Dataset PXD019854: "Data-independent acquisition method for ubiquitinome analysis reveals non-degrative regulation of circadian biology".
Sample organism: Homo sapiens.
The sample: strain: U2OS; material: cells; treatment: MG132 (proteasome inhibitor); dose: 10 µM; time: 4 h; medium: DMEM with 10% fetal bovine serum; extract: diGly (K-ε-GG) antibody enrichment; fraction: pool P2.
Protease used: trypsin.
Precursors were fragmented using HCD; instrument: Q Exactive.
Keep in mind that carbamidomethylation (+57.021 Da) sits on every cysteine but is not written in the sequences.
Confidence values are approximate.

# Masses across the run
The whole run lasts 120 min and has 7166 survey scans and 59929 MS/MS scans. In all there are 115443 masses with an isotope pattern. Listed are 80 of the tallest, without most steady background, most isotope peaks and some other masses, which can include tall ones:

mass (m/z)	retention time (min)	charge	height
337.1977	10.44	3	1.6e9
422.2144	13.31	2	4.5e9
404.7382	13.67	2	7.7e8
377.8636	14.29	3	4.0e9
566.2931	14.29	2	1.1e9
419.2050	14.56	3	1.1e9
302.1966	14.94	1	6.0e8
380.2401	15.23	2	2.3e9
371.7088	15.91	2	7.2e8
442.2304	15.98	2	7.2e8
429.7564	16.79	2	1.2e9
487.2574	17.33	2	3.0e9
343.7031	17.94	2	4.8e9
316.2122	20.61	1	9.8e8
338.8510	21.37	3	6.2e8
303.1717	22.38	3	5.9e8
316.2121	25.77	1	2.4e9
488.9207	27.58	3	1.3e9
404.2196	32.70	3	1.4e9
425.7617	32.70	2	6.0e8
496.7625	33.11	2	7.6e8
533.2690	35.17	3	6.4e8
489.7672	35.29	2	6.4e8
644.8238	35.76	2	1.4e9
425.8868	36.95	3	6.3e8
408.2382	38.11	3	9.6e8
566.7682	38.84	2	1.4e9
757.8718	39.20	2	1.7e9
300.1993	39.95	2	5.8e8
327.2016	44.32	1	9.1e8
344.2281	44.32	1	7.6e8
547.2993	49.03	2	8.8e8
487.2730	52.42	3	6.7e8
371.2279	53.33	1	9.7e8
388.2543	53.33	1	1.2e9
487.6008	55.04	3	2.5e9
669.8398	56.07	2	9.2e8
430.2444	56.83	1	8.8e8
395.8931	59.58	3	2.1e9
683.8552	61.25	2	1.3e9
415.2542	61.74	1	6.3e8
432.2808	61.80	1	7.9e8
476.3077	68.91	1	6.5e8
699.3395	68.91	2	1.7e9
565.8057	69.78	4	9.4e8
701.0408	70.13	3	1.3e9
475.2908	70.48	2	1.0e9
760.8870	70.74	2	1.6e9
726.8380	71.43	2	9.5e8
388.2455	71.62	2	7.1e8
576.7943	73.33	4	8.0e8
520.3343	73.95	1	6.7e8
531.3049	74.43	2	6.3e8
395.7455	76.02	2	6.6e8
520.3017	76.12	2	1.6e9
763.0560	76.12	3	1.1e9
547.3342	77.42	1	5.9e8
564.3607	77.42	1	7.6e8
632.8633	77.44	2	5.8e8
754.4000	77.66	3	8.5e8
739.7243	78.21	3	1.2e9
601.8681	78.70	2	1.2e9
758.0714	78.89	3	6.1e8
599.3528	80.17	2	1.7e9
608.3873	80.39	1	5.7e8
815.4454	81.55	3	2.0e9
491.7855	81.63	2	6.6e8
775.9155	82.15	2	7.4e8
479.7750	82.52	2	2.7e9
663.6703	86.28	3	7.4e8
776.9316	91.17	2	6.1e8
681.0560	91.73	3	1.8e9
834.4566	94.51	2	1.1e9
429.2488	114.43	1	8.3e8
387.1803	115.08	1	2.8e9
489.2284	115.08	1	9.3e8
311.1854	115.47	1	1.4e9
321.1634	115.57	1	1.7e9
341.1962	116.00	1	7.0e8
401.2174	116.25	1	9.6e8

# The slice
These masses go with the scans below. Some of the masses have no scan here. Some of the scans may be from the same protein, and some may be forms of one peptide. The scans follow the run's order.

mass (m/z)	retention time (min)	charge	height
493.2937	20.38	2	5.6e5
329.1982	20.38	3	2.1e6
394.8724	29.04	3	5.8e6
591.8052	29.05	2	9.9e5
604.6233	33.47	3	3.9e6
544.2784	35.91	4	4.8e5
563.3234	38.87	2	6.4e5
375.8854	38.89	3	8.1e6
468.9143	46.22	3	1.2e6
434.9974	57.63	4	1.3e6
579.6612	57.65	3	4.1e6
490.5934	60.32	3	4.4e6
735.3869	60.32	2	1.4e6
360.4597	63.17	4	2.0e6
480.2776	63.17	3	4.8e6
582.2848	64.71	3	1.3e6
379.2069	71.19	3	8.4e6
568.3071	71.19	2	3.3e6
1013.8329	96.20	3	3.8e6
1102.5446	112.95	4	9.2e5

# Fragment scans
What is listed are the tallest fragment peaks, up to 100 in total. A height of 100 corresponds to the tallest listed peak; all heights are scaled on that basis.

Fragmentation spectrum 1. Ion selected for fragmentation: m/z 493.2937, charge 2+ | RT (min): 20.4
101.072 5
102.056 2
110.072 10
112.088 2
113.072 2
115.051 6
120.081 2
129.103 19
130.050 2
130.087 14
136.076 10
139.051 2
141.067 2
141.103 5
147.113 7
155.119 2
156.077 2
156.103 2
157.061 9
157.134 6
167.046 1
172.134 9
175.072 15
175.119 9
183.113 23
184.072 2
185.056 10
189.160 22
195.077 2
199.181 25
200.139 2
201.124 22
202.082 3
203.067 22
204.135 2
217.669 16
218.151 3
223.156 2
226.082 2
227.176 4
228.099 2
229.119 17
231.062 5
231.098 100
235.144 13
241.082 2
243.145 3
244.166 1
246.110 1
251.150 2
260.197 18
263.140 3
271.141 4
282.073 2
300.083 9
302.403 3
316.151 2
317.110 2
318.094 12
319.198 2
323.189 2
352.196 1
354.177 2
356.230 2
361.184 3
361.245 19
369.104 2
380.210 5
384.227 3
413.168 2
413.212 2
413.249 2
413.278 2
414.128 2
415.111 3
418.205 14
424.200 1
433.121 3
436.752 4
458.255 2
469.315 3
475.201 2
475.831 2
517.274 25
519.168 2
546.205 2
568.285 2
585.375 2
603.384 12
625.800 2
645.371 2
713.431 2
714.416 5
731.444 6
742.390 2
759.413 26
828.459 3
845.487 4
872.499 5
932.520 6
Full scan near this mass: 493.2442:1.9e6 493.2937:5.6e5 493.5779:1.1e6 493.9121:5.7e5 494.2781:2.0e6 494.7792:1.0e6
Peak annotations: y6 759.413; y5 517.274; a2 199.181; y4 418.205; y1 175.119; y7 872.499; y6^2 380.210; b2 227.176; y7^2 436.752; y3 361.184; b3 469.315; immonium E 102.056; immonium R-17 112.088; y6-17 742.390
Likeliest peptide: IIK(gg)VGGER 99%

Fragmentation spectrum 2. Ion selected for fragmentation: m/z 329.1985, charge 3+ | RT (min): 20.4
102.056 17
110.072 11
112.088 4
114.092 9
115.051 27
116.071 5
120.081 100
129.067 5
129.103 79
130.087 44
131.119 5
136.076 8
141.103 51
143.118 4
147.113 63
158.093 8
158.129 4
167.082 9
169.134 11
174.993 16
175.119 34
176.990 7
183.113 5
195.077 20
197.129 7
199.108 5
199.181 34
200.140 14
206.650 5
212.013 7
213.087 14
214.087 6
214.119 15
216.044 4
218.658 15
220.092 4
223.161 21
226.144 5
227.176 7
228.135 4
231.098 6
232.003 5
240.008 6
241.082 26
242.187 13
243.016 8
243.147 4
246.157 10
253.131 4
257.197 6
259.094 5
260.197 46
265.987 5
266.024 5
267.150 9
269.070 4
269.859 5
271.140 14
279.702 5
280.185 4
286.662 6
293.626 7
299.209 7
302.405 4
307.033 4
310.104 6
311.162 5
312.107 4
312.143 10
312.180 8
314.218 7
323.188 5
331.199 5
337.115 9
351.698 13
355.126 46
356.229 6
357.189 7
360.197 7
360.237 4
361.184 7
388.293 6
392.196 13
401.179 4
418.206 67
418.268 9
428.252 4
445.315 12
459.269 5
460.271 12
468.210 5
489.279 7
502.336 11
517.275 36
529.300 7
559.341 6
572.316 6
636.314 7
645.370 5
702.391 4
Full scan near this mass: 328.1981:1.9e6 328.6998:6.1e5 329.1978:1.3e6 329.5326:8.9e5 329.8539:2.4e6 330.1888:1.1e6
The same neutral mass as scan 1, in a different charge state and at about the same time. Shared peaks include scan 1's b2, y1, y3, y4 and y5.
Peak annotations: y4 418.206; y5 517.275; y1 175.119; a2 199.181; immonium E 102.056; y1-17 158.093; b2 227.176; y3 361.184; y4-17 401.179; immonium R-17 112.088
Likeliest peptide: IIK(gg)VGGER 99%

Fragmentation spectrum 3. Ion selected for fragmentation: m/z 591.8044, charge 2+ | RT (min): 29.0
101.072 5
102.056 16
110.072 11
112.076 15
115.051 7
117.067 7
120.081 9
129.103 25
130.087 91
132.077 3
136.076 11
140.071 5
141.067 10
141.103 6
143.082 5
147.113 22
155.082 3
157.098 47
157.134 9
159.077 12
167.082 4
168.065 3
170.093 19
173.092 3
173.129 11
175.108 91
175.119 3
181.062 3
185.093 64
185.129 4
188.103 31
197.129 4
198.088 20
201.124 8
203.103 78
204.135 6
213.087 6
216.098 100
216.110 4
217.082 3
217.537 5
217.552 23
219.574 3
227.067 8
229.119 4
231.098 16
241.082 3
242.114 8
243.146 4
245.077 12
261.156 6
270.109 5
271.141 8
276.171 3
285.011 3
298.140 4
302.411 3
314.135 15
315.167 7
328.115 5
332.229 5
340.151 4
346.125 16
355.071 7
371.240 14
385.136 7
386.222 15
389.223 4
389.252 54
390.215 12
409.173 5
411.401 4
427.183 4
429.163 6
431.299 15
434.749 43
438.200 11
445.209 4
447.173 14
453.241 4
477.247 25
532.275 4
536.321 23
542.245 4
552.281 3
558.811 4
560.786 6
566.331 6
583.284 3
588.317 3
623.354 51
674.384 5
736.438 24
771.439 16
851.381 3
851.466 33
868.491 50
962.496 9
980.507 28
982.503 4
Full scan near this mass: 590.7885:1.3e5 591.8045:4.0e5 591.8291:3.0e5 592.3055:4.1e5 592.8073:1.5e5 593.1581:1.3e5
Peak annotations: a2 175.108; y1-17 130.087; b2 203.103; b2-18 185.093; y2 389.252; y4 623.354; y6 851.466; y7 980.507; y1-18 129.103; internal SFK(gg) 477.247; y5 736.438; y3 536.321; y1 147.113; internal TED 346.125; immonium E 102.056; internal TE 231.098; b3-18 314.135; b4 447.173; y2-18 371.240; internal ED 245.077; internal FK(gg) 390.215; internal LS-28 173.129; y7-18 962.496; immonium F 120.081; internal ED-18 227.067; internal LS 201.124; internal TE-18 213.087; b4-18 429.163; internal TED-18 328.115; internal DL 229.119; y8-18^2 532.275; b5-18 542.245; internal ED-28 217.082
Likeliest peptide: TTEDLSFK(gg)K 98%

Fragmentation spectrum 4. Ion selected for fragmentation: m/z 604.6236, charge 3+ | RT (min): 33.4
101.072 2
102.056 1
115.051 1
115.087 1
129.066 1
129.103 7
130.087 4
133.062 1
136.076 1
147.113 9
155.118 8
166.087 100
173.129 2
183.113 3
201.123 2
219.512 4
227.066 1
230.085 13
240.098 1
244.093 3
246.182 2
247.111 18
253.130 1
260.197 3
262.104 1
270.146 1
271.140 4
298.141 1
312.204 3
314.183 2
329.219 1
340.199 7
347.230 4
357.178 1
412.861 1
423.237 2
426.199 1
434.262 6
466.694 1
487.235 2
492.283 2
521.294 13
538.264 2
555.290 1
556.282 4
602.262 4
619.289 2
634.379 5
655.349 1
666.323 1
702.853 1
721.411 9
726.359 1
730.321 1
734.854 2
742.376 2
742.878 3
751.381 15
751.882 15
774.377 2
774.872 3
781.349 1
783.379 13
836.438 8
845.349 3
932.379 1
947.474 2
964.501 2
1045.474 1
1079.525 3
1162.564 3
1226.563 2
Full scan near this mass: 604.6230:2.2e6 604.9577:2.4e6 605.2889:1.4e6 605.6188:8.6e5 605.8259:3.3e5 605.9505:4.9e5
Peak annotations: b2 247.111; y13-64^2 M+1 751.882; y13-64^2 751.381; y5 521.294; y13^2 783.379; y7 721.411; y1 147.113; y8 836.438; y1-18 129.103; y4 434.262; y6 634.379; y3 347.230; y1-17 130.087; internal PK(gg)M(ox)D 602.262; y2 260.197; y11-64 1162.564; internal SSS-18 244.093; b2-64 183.113; y13-17^2 774.872; internal PK(gg)M(ox)DQD 845.349; y10 1079.525; y13-18^2 774.377; immonium Q 101.072; y9-17 947.474; internal M(ox)PK(gg) 487.235; y11 1226.563; y12^2 734.854; y9 964.501; internal PK(gg)M(ox)DQ 730.321; y12-64^2 702.853; y3-18 329.219; internal SSS 262.104
Likeliest peptide: VM(ox)PK(gg)M(ox)DQDSLSSSLK 99%

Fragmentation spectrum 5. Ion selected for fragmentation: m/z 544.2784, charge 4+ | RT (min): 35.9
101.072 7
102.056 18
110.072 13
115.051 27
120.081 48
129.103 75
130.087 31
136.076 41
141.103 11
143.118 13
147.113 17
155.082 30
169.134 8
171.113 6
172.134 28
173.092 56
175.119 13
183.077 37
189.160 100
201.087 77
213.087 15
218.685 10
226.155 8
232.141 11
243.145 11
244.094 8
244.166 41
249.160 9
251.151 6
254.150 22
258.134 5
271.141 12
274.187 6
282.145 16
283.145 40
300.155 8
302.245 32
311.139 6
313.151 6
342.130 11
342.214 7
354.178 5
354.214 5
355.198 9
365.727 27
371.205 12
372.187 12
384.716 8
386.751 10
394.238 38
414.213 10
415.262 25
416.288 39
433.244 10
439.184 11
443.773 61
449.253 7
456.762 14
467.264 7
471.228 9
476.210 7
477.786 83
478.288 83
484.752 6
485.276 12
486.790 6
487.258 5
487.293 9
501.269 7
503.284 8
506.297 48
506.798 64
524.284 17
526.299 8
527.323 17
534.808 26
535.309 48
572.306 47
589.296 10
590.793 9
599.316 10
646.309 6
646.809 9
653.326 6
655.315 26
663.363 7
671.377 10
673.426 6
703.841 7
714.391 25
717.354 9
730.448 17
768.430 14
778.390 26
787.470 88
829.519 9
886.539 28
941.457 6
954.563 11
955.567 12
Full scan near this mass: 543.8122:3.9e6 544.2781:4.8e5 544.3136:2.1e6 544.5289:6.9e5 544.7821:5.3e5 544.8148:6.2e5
Peak annotations: y1-18 129.103; y5 572.306; immonium Y 136.076; y2 244.166; y1-17 130.087; b10^2 655.315; immonium E 102.056; y1 147.113; y7 768.430; immonium H 110.072; y6 671.377; y8^2 433.244; b3 414.213; a2 249.160; y3-17 355.198; b10-18^2 M+1 646.809; b9^2 590.793; y2-18 226.155; y7^2 384.716; y4 501.269; immonium Q 101.072; b11^2 703.841; b10-18^2 646.309; b7^2 484.752; y3-18 354.214
Likeliest peptide: YIHK(gg)PTNPDEPPVAEQPK 99%

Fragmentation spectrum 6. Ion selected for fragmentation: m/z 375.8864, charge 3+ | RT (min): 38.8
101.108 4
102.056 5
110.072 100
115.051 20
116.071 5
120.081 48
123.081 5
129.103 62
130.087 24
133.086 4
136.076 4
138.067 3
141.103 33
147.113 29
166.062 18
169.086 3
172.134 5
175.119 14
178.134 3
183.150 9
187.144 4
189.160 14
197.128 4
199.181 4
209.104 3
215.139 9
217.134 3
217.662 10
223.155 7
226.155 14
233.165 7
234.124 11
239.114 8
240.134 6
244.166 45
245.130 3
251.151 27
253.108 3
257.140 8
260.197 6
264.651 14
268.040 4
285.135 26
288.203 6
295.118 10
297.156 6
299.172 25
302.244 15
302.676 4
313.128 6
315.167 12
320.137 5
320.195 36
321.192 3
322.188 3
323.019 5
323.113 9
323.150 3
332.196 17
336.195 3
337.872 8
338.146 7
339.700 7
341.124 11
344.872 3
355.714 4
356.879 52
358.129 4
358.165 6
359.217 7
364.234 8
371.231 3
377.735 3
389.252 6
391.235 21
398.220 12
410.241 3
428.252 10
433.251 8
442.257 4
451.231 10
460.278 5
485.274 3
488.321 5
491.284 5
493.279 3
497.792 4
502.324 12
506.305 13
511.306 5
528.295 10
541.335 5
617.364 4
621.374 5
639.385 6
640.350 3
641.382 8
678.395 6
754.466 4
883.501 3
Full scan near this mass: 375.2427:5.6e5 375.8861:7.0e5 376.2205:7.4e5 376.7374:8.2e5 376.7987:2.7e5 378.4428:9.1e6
Peak annotations: immonium H 110.072; y1-18 129.103; immonium F 120.081; y2 244.166; y1 147.113; y1-17 130.087; y3 391.235; y4^2 264.651; y2-18 226.155; internal LHF 398.220; y4 528.295; y5 641.382; y7-18^2 433.251; internal ILH 364.234; immonium E 102.056; internal ILHF 511.306; y7^2 442.257; y6 754.466; immonium K 101.108; y5^2 321.192; internal EILH 493.279; y6^2 377.735; y7 883.501; b3 485.274
Likeliest peptide: K(gg)EILHFPK 99%

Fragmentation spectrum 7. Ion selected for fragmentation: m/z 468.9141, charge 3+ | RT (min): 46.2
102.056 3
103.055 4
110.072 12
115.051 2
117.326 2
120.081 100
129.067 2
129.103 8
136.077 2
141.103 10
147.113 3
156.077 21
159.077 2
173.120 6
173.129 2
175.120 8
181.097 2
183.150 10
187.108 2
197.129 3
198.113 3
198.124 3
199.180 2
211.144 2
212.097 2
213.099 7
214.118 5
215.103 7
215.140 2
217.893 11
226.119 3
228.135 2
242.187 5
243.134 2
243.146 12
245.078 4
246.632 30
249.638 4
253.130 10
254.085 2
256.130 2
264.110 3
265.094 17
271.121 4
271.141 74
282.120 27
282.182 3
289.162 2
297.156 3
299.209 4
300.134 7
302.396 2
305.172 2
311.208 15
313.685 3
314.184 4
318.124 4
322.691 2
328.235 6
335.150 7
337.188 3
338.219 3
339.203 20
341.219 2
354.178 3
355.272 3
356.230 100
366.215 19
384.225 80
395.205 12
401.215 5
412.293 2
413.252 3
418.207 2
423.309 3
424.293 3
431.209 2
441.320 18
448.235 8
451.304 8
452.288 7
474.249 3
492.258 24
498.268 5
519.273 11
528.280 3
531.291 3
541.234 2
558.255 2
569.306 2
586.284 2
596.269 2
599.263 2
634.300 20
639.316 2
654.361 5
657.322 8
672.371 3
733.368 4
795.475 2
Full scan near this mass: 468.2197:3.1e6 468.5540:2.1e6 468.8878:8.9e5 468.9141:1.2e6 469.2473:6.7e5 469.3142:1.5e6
Peak annotations: b4-18^2 271.141; y5 634.300; y4 519.273; y3 448.235; y1 175.120; y2 335.150; b5-18 654.361; y2-17 318.124; y6 733.368; b5 672.371; b2-17 354.178; y3-17 431.209
Likeliest peptide: QK(gg)STLVDALCR 95%

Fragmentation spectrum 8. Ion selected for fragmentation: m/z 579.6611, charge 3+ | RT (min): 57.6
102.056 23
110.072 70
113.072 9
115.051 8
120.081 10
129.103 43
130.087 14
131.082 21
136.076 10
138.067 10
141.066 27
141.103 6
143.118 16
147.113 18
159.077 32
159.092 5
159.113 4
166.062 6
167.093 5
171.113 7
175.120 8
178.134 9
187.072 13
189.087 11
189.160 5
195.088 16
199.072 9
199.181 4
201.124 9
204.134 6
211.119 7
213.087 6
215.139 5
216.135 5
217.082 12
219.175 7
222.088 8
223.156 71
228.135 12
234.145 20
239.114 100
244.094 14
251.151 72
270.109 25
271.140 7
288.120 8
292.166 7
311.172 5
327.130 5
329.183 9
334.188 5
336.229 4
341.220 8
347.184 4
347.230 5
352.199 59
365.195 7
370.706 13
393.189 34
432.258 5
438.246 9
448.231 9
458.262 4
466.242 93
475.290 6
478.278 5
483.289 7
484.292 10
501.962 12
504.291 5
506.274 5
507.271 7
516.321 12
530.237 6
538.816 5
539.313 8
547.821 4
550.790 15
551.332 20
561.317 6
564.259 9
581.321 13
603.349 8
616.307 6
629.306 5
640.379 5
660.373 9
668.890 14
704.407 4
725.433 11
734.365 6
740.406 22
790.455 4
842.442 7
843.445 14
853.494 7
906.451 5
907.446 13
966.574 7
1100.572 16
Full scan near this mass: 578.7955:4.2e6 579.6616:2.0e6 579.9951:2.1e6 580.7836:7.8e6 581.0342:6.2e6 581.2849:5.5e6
Peak annotations: immonium H 110.072; y1-18 129.103; b2 159.077; b2-18 141.066; b3-18 270.109; immonium E 102.056; y6 740.406; a2 131.082; y2 234.145; y1 147.113; y1-17 130.087; y10^2 668.890; y6^2 370.706; y11^2 725.433; internal LK(gg)Q 484.292; y10-17^2 660.373; internal QLS 329.183; y5 603.349; b3 288.120; y7 853.494; y8 966.574; internal IHQQ 507.271; y4 475.290; y3 347.230; internal QLS-18 311.172; y9-18^2 538.816; y2-18 216.135; y4-17 458.262; y9^2 547.821
Likeliest peptide: ASELK(gg)QLIHQQLSK 99%

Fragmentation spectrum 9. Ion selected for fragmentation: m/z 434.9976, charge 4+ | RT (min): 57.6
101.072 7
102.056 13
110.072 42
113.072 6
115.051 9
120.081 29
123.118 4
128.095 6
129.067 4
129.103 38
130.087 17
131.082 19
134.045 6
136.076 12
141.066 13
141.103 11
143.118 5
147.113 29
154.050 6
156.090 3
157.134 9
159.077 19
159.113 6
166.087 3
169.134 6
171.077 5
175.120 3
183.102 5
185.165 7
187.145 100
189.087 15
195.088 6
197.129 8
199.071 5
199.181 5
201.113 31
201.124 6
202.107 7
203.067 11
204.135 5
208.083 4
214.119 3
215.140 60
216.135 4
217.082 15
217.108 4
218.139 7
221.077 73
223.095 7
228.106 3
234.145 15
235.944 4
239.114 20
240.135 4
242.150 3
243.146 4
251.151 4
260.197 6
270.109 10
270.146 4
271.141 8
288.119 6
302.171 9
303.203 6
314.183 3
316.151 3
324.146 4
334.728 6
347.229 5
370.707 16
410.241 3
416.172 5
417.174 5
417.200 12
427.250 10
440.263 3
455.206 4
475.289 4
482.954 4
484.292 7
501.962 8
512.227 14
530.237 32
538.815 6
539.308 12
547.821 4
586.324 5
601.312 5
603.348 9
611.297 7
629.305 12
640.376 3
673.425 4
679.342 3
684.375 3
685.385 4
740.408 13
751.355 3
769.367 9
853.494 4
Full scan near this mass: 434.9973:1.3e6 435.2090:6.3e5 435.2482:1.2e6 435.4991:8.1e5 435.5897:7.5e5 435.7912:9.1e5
The same neutral mass as scan 8, at another charge and at about the same time. Recurring here: that scan's y2, y3, y4, y5, y6, y6^2, y7 and y9^2.
Peak annotations: immonium H 110.072; y1-18 129.103; y1 147.113; a2 131.082; b2 159.077; y1-17 130.087; y6^2 370.707; y2 234.145; b2-18 141.066; immonium E 102.056; y6 740.408; y9-17^2 539.308; b3-18 270.109; y7^2 427.250; y5 603.348; internal LK(gg)Q 484.292; immonium Q 101.072; y9-18^2 538.815; b3 288.119; y5-17 586.324; y3 347.229; y4 475.289; y2-18 216.135; y9^2 547.821; y7 853.494
Likeliest peptide: ASELK(gg)QLIHQQLSK 99%

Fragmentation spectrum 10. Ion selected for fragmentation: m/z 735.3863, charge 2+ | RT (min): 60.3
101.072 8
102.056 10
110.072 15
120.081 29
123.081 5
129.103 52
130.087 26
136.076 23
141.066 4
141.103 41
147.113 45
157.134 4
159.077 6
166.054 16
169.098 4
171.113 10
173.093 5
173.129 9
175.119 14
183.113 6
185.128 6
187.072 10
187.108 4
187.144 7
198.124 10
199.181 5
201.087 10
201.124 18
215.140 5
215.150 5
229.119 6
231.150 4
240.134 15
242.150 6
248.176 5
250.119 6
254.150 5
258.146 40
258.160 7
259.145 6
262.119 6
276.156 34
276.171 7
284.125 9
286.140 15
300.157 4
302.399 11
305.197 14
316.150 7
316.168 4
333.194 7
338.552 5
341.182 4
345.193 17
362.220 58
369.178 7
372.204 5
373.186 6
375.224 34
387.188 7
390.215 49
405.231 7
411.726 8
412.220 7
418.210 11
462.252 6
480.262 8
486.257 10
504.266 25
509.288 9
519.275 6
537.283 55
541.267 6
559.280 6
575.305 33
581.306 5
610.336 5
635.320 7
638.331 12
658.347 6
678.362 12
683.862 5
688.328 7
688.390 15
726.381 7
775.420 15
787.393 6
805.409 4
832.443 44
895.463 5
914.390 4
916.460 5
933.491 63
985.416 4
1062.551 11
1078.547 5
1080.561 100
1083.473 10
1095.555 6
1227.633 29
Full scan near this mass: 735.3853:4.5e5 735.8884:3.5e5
Peak annotations: y10 1080.561; y9 933.491; a2 362.220; b3 537.283; y1-18 129.103; b2 390.215; y1 147.113; y8 832.443; y2-18 258.146; y2 276.156; y3 375.224; y5 575.305; y11 1227.633; immonium F 120.081; y1-17 130.087; y4 504.266; internal SL 201.124; y7 775.420; y6 688.390; b4 638.331; y10-18 1062.551; y4-18 486.257; internal AE 201.087; immonium E 102.056; internal SL-28 173.129; a3 509.288; parent-18^2 726.381; internal SL-18 183.113; b9 1095.555; internal EV 229.119; internal TG 159.077; b3-18 519.275; internal LA 185.128; b2-17 373.186; b2-18 372.204; internal AE-28 173.093; a4 610.336; b7 895.463; a1 215.150; y9-17 916.460; internal AEV 300.157; internal TG-18 141.066; internal LA-28 157.134
Likeliest peptide: K(gg)FFTGSLAEVEK 99%

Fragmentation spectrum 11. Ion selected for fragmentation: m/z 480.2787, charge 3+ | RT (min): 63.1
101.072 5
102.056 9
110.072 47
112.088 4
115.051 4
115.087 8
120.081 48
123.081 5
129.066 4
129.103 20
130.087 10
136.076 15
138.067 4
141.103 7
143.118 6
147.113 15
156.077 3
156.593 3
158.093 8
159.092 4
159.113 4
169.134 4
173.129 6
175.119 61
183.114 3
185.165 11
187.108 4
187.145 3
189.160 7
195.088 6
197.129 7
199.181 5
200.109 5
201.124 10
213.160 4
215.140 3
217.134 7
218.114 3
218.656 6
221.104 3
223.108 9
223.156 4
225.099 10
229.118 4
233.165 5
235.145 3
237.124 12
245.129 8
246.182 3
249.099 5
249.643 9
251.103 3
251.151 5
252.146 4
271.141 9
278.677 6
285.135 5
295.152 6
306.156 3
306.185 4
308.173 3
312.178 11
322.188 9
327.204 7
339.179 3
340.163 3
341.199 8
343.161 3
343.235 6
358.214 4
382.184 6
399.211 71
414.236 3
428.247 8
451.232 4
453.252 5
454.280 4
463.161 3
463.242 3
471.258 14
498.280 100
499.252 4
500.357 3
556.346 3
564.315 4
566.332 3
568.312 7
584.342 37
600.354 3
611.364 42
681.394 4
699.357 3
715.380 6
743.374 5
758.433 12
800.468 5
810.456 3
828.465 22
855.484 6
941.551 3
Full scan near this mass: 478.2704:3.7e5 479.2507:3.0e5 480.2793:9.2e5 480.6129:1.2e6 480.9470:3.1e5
Peak annotations: y4 498.280; y3 399.211; y1 175.119; immonium F 120.081; immonium H 110.072; y5 611.364; b4 584.342; b6 828.465; b3 471.258; y6 758.433; y2 312.178; internal IV-28 185.165; internal DL-28 201.124; internal SH 225.099; y4^2 249.643; internal PF 245.129; y1-17 158.093; b5^2 341.199; y7^2 428.247; internal PF-28 217.134; internal K(gg)DLP 568.312; y7 855.484; y3-17 382.184; y2-17 295.152; y3^2 200.109; a6 800.468; internal DL 229.118; internal IV 213.160; internal LPF 358.214; b5 681.394; internal VS 187.108; immonium R-17 112.088; y5^2 306.185; internal VS-28 159.113; b7 941.551; y2^2 156.593; b4-18 566.332; b6-18 810.456; a4 556.346
Likeliest peptide: LK(gg)DLPFIVSHR 98%

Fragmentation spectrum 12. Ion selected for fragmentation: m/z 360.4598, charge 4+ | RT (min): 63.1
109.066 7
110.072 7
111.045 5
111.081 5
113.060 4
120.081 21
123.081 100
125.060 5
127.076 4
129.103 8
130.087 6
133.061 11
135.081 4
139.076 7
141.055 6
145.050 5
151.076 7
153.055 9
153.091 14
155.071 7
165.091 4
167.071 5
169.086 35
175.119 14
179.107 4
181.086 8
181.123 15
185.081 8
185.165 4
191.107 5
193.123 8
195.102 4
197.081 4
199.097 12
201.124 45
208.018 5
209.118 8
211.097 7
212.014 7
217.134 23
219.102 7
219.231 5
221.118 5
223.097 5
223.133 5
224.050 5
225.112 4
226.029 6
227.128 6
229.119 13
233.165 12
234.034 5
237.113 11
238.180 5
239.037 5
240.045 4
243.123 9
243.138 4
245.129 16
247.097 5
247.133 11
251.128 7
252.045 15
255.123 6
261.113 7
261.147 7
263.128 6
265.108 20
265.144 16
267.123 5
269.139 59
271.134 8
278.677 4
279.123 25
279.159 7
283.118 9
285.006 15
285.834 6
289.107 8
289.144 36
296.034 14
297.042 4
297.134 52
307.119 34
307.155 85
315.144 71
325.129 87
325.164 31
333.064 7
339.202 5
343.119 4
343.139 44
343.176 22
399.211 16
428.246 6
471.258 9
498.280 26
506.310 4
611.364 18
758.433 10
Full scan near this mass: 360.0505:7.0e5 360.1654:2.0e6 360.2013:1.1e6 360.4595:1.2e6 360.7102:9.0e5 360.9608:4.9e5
Same neutral mass as scan 11, in a different charge state and at about the same time. Shared peaks include that scan's b3, y1, y3, y4, y5, y6 and y7^2.
Peak annotations: y4 498.280; immonium F 120.081; y5 611.364; y3 399.211; y1 175.119; y6 758.433; b3 471.258; immonium H 110.072; y7^3 285.834; y7^2 428.246; b3-18^2 227.128; b2-17 339.202
Likeliest peptide: LK(gg)DLPFIVSHR 90%

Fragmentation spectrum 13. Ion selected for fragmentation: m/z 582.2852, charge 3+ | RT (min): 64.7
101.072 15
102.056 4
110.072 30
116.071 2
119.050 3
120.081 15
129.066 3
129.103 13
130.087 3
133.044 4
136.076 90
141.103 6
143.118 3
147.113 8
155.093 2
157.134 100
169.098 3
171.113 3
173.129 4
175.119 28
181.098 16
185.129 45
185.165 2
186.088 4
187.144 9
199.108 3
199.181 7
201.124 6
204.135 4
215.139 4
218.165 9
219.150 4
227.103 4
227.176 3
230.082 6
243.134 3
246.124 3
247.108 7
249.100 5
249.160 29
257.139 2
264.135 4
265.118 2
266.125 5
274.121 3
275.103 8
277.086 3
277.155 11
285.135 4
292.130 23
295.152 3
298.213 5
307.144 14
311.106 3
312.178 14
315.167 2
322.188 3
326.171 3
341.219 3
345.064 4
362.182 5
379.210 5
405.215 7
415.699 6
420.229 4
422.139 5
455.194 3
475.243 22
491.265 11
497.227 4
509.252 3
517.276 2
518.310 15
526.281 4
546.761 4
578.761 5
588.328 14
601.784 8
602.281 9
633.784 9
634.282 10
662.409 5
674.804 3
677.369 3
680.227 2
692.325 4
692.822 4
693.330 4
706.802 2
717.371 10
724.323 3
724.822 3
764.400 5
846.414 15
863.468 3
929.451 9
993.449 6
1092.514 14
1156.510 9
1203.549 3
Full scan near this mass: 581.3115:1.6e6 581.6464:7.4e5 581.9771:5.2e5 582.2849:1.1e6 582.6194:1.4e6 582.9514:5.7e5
Peak annotations: a2 157.134; immonium Y 136.076; b2 185.129; immonium H 110.072; internal IY-28 249.160; y1 175.119; internal YQ 292.130; y3 475.243; immonium Q 101.072; y6 846.414; y8-64 1092.514; y4 588.328; y2 312.178; internal IY 277.155; y5 717.371; y9-17^2 634.282; y8 1156.510; y7-64 929.451; y9-18^2 633.784; internal IYQ 405.215; internal II-28 199.181; y7 993.449; y8^2 578.761; b3 298.213; y7^2 497.227; immonium E 102.056; y10-64^2 M+2 693.330; y10-64^2 M+1 692.822; internal EI-28 215.139; y10-64^2 692.325; y8-64^2 546.761; internal YQ-28 264.135; internal M(ox)E 277.086; y10^2 M+1 724.822; y10^2 724.323; internal YQY 455.194; internal EI 243.134; internal II 227.176; internal YM(ox) 311.106; y2-17 295.152
Likeliest peptide: AIIYQYM(ox)EEIYHR 99%

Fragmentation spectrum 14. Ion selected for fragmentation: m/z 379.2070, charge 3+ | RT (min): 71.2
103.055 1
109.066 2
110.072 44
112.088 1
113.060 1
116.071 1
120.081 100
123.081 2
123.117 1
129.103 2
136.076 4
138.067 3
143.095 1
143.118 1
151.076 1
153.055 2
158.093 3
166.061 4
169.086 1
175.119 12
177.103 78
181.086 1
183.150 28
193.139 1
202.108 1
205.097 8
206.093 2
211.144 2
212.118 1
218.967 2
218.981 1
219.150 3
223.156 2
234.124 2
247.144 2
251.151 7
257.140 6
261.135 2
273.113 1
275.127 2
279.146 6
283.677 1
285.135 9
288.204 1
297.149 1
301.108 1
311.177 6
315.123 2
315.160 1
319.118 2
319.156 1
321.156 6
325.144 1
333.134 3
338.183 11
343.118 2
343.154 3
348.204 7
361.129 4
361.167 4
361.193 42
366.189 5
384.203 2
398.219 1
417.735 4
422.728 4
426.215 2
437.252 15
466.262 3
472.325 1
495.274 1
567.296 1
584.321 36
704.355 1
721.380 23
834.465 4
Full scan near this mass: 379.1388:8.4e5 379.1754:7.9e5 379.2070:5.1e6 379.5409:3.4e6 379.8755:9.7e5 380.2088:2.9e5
Peak annotations: immonium F 120.081; a2 177.103; immonium H 110.072; y5^2 361.193; y4 584.321; internal PI-28 183.150; y5 721.380; y3 437.252; y1 175.119; y2 338.183; internal HF 285.135; b2 205.097; internal PIH 348.204; internal IH 251.151; y2-17 321.156; internal HF-28 257.140; y7^3 311.177; y6 834.465; y6^2 417.735; immonium Y 136.076; y7^2 466.262; y1-17 158.093; internal FV-28 219.150; internal HFV 384.203; internal PI 211.144; internal FV 247.144; internal IH-28 223.156; internal FPIH 495.274; internal IHF 398.219; y5-17 704.355; y4-17 567.296; immonium R-17 112.088
Likeliest peptide: GFPIHFVYR 99%

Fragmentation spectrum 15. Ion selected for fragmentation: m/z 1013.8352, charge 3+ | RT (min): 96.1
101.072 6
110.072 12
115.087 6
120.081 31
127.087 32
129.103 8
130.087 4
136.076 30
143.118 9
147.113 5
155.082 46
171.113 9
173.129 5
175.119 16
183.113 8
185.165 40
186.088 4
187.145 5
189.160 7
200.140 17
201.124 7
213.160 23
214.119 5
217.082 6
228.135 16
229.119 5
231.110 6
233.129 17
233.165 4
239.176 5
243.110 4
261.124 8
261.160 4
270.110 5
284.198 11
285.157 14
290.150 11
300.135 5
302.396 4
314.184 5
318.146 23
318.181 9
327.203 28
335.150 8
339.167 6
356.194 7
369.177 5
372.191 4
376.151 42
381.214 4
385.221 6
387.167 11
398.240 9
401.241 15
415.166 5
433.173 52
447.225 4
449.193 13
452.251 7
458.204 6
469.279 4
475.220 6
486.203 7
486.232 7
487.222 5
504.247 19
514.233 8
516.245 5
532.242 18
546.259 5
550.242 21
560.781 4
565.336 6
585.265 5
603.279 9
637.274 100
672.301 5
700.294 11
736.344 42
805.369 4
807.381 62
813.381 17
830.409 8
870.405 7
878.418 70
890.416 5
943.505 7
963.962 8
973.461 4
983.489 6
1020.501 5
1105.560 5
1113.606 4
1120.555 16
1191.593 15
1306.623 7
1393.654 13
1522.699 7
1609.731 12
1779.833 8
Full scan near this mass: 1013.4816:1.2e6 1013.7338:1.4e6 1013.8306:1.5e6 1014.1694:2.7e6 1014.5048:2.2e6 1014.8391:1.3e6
Peak annotations: y5 637.274; y8 878.418; y7 807.381; b4 433.173; b2 155.082; internal PYD 376.151; y6 736.344; a2 127.087; immonium F 120.081; immonium Y 136.076; b3 318.146; y4 550.242; a5 504.247; b5 532.242; internal NL-28 200.140; b8-17 813.381; internal PY-28 233.129; y9 1120.555; internal NL 228.135; y1 175.119; y10 1191.593; internal VAN 285.157; y3 449.193; y12 1393.654; y14 1609.731; internal LGL 284.198; b7-17 700.294; a3 290.150; b6 603.279; internal LFG 318.181; internal VA-28 143.118; internal VA 171.113; internal VANL 398.240; y17^2 963.962; y2 335.150; internal LS-18 183.113; internal PY 261.124; b5-18 514.233; y16 1779.833; b8 830.409; y11 1306.623; b9-17 870.405; y13 1522.699; internal LS 201.124; internal ANLG 356.194; internal SE 217.082; internal AK(gg)A 385.221; b10-17 983.489; internal PYDV 475.220; y18^2 1020.501; b6-18 585.265; internal AK(gg) 314.184; internal PYDVA 546.259; y16^2 890.416; b3-18 300.135; y20^2 1105.560; b4-18 415.166; internal LS-28 173.129; internal SDAK(gg) 516.245; b11 1113.606; y9^2 560.781; internal LF 261.160; y14^2 805.369; internal AN 186.088; internal LF-28 233.165
Likeliest peptide: GPYDVANLGLLFGLSESDAK(gg)AAVSTNCR 99%

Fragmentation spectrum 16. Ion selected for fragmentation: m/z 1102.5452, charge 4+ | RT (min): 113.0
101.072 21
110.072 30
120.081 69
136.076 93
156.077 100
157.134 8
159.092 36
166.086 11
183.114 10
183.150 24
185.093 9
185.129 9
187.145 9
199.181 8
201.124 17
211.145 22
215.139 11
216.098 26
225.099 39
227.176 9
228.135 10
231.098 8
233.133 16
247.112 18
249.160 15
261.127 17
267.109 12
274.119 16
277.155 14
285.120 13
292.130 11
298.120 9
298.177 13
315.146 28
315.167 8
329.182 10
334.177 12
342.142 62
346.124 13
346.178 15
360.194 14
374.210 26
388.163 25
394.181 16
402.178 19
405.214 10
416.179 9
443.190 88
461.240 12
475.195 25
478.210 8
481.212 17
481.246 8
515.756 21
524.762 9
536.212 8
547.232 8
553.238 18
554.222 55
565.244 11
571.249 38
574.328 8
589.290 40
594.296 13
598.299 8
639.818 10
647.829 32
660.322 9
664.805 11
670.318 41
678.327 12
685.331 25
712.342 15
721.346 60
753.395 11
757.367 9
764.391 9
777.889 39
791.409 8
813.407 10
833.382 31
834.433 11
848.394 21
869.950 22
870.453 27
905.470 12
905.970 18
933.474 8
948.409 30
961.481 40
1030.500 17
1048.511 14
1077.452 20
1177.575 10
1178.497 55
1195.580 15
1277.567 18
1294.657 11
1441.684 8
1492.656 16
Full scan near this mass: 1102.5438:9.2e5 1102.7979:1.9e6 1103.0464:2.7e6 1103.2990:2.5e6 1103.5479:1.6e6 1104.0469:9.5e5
Peak annotations: y1 156.077; immonium Y 136.076; y4 443.190; immonium F 120.081; y3 342.142; b12^2 721.346; y5-17 554.222; y10 1178.497; y6 670.318; b10-18^2 589.290; b8 961.481; b13^2 777.889; b2 225.099; y5 571.249; immonium W 159.092; b11^2 647.829; y7 833.382; y8 948.409; immonium H 110.072; internal WQ 315.146; b15^2 M+1 870.453; internal SQ 216.098; internal PIY 374.210; b6 685.331; b3 388.163; b4 475.195; internal PI-28 183.150; b15^2 869.950; internal PI 211.145; b7 848.394; immonium Q 101.072; b9-18^2 515.756; y9 1077.452; internal SWQ 402.178; internal VM(ox) 247.112; y5-18 553.238; b16^2 M+1 905.970; y11 1277.567; internal LS 201.124; b9-18 1030.500; internal SFVM(ox) 481.212; internal M(ox)L 261.127; internal FVM(ox) 394.181; y13 1492.656; internal SW 274.119; internal M(ox)L-28 233.133; b10 1195.580; internal IY-28 249.160; b12-18^2 712.342; internal VM(ox)L 360.194; internal IY 277.155; b9 1048.511; internal SPI 298.177; y2 285.120; internal TED 346.124; b16^2 905.470; internal SFV 334.177; internal YSPI 461.240; y2-18 267.109; internal LT 215.139; internal QY 292.130; b11 1294.657; internal SWQY 565.244; b14^2 834.433; internal QV 228.135; internal QYL 405.214; b10-18 1177.575; internal LSQ 329.182; internal LS-18 183.114; internal SP 185.093; b9^2 524.762; internal LT-28 187.145; internal LA 185.129; internal LL 227.176; internal QTGE 416.179; internal WQY 478.210; b12 1441.684; internal TE 231.098; b8^2 481.246; internal PIYLS 574.328; internal SQV 315.167; b10^2 598.299; internal LL-28 199.181; internal LA-28 157.134
Likeliest peptide: SHYSPIYLSFVM(ox)LLAALSWQYLTTLSQVTEDYVQTGEH 99%

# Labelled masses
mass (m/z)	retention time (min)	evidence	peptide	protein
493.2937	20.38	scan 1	IIK(gg)VGGER	ACTR2
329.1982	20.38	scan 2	IIK(gg)VGGER	ACTR2
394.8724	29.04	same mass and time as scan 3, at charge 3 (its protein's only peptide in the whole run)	TTEDLSFK(gg)K	YES1 (rests on one peptide)
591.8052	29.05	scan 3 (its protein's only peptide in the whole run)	TTEDLSFK(gg)K	YES1 (rests on one peptide)
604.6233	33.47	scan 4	VM(ox)PK(gg)M(ox)DQDSLSSSLK	FDFT1
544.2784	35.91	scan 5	YIHK(gg)PTNPDEPPVAEQPK	CEP76
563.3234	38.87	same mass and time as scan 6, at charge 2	K(gg)EILHFPK	TRIM32
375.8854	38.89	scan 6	K(gg)EILHFPK	TRIM32
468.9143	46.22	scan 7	QK(gg)STLVDALCR	TPP2
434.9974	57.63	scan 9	ASELK(gg)QLIHQQLSK	CEP76
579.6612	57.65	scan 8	ASELK(gg)QLIHQQLSK	CEP76
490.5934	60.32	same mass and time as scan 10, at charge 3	K(gg)FFTGSLAEVEK	TRIM32
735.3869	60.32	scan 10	K(gg)FFTGSLAEVEK	TRIM32
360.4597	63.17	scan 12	LK(gg)DLPFIVSHR	TPP2
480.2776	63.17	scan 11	LK(gg)DLPFIVSHR	TPP2
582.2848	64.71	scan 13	AIIYQYM(ox)EEIYHR	FDFT1
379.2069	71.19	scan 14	GFPIHFVYR	CEP76
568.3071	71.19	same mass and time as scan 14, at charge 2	GFPIHFVYR	CEP76
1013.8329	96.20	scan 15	GPYDVANLGLLFGLSESDAK(gg)AAVSTNCR	RPP30
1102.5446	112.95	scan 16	SHYSPIYLSFVM(ox)LLAALSWQYLTTLSQVTEDYVQTGEH	FDFT1

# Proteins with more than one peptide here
- Scans 4, 13 and 16: 3 peptides of Squalene synthase (FDFT1, P37268). These scans cover residues 27-41, 336-348 and 380-417 of its 417 residues.
- Scans 5, 8, 9 and 14: 3 peptides of Centrosomal protein of 76 kDa (CEP76, Q8TAP6). These scans cover residues 8-21, 431-448 and 595-603 of its 659 residues.
- Scans 6 and 10: 2 peptides of E3 ubiquitin-protein ligase TRIM32 (TRIM32, Q13049). These scans cover residues 204-215 and 597-604 of its 653 residues.
- Scans 7, 11 and 12: 2 peptides of Tripeptidyl-peptidase 2 (TPP2, P29144). These scans cover residues 903-913 and 1116-1126 of its 1249 residues.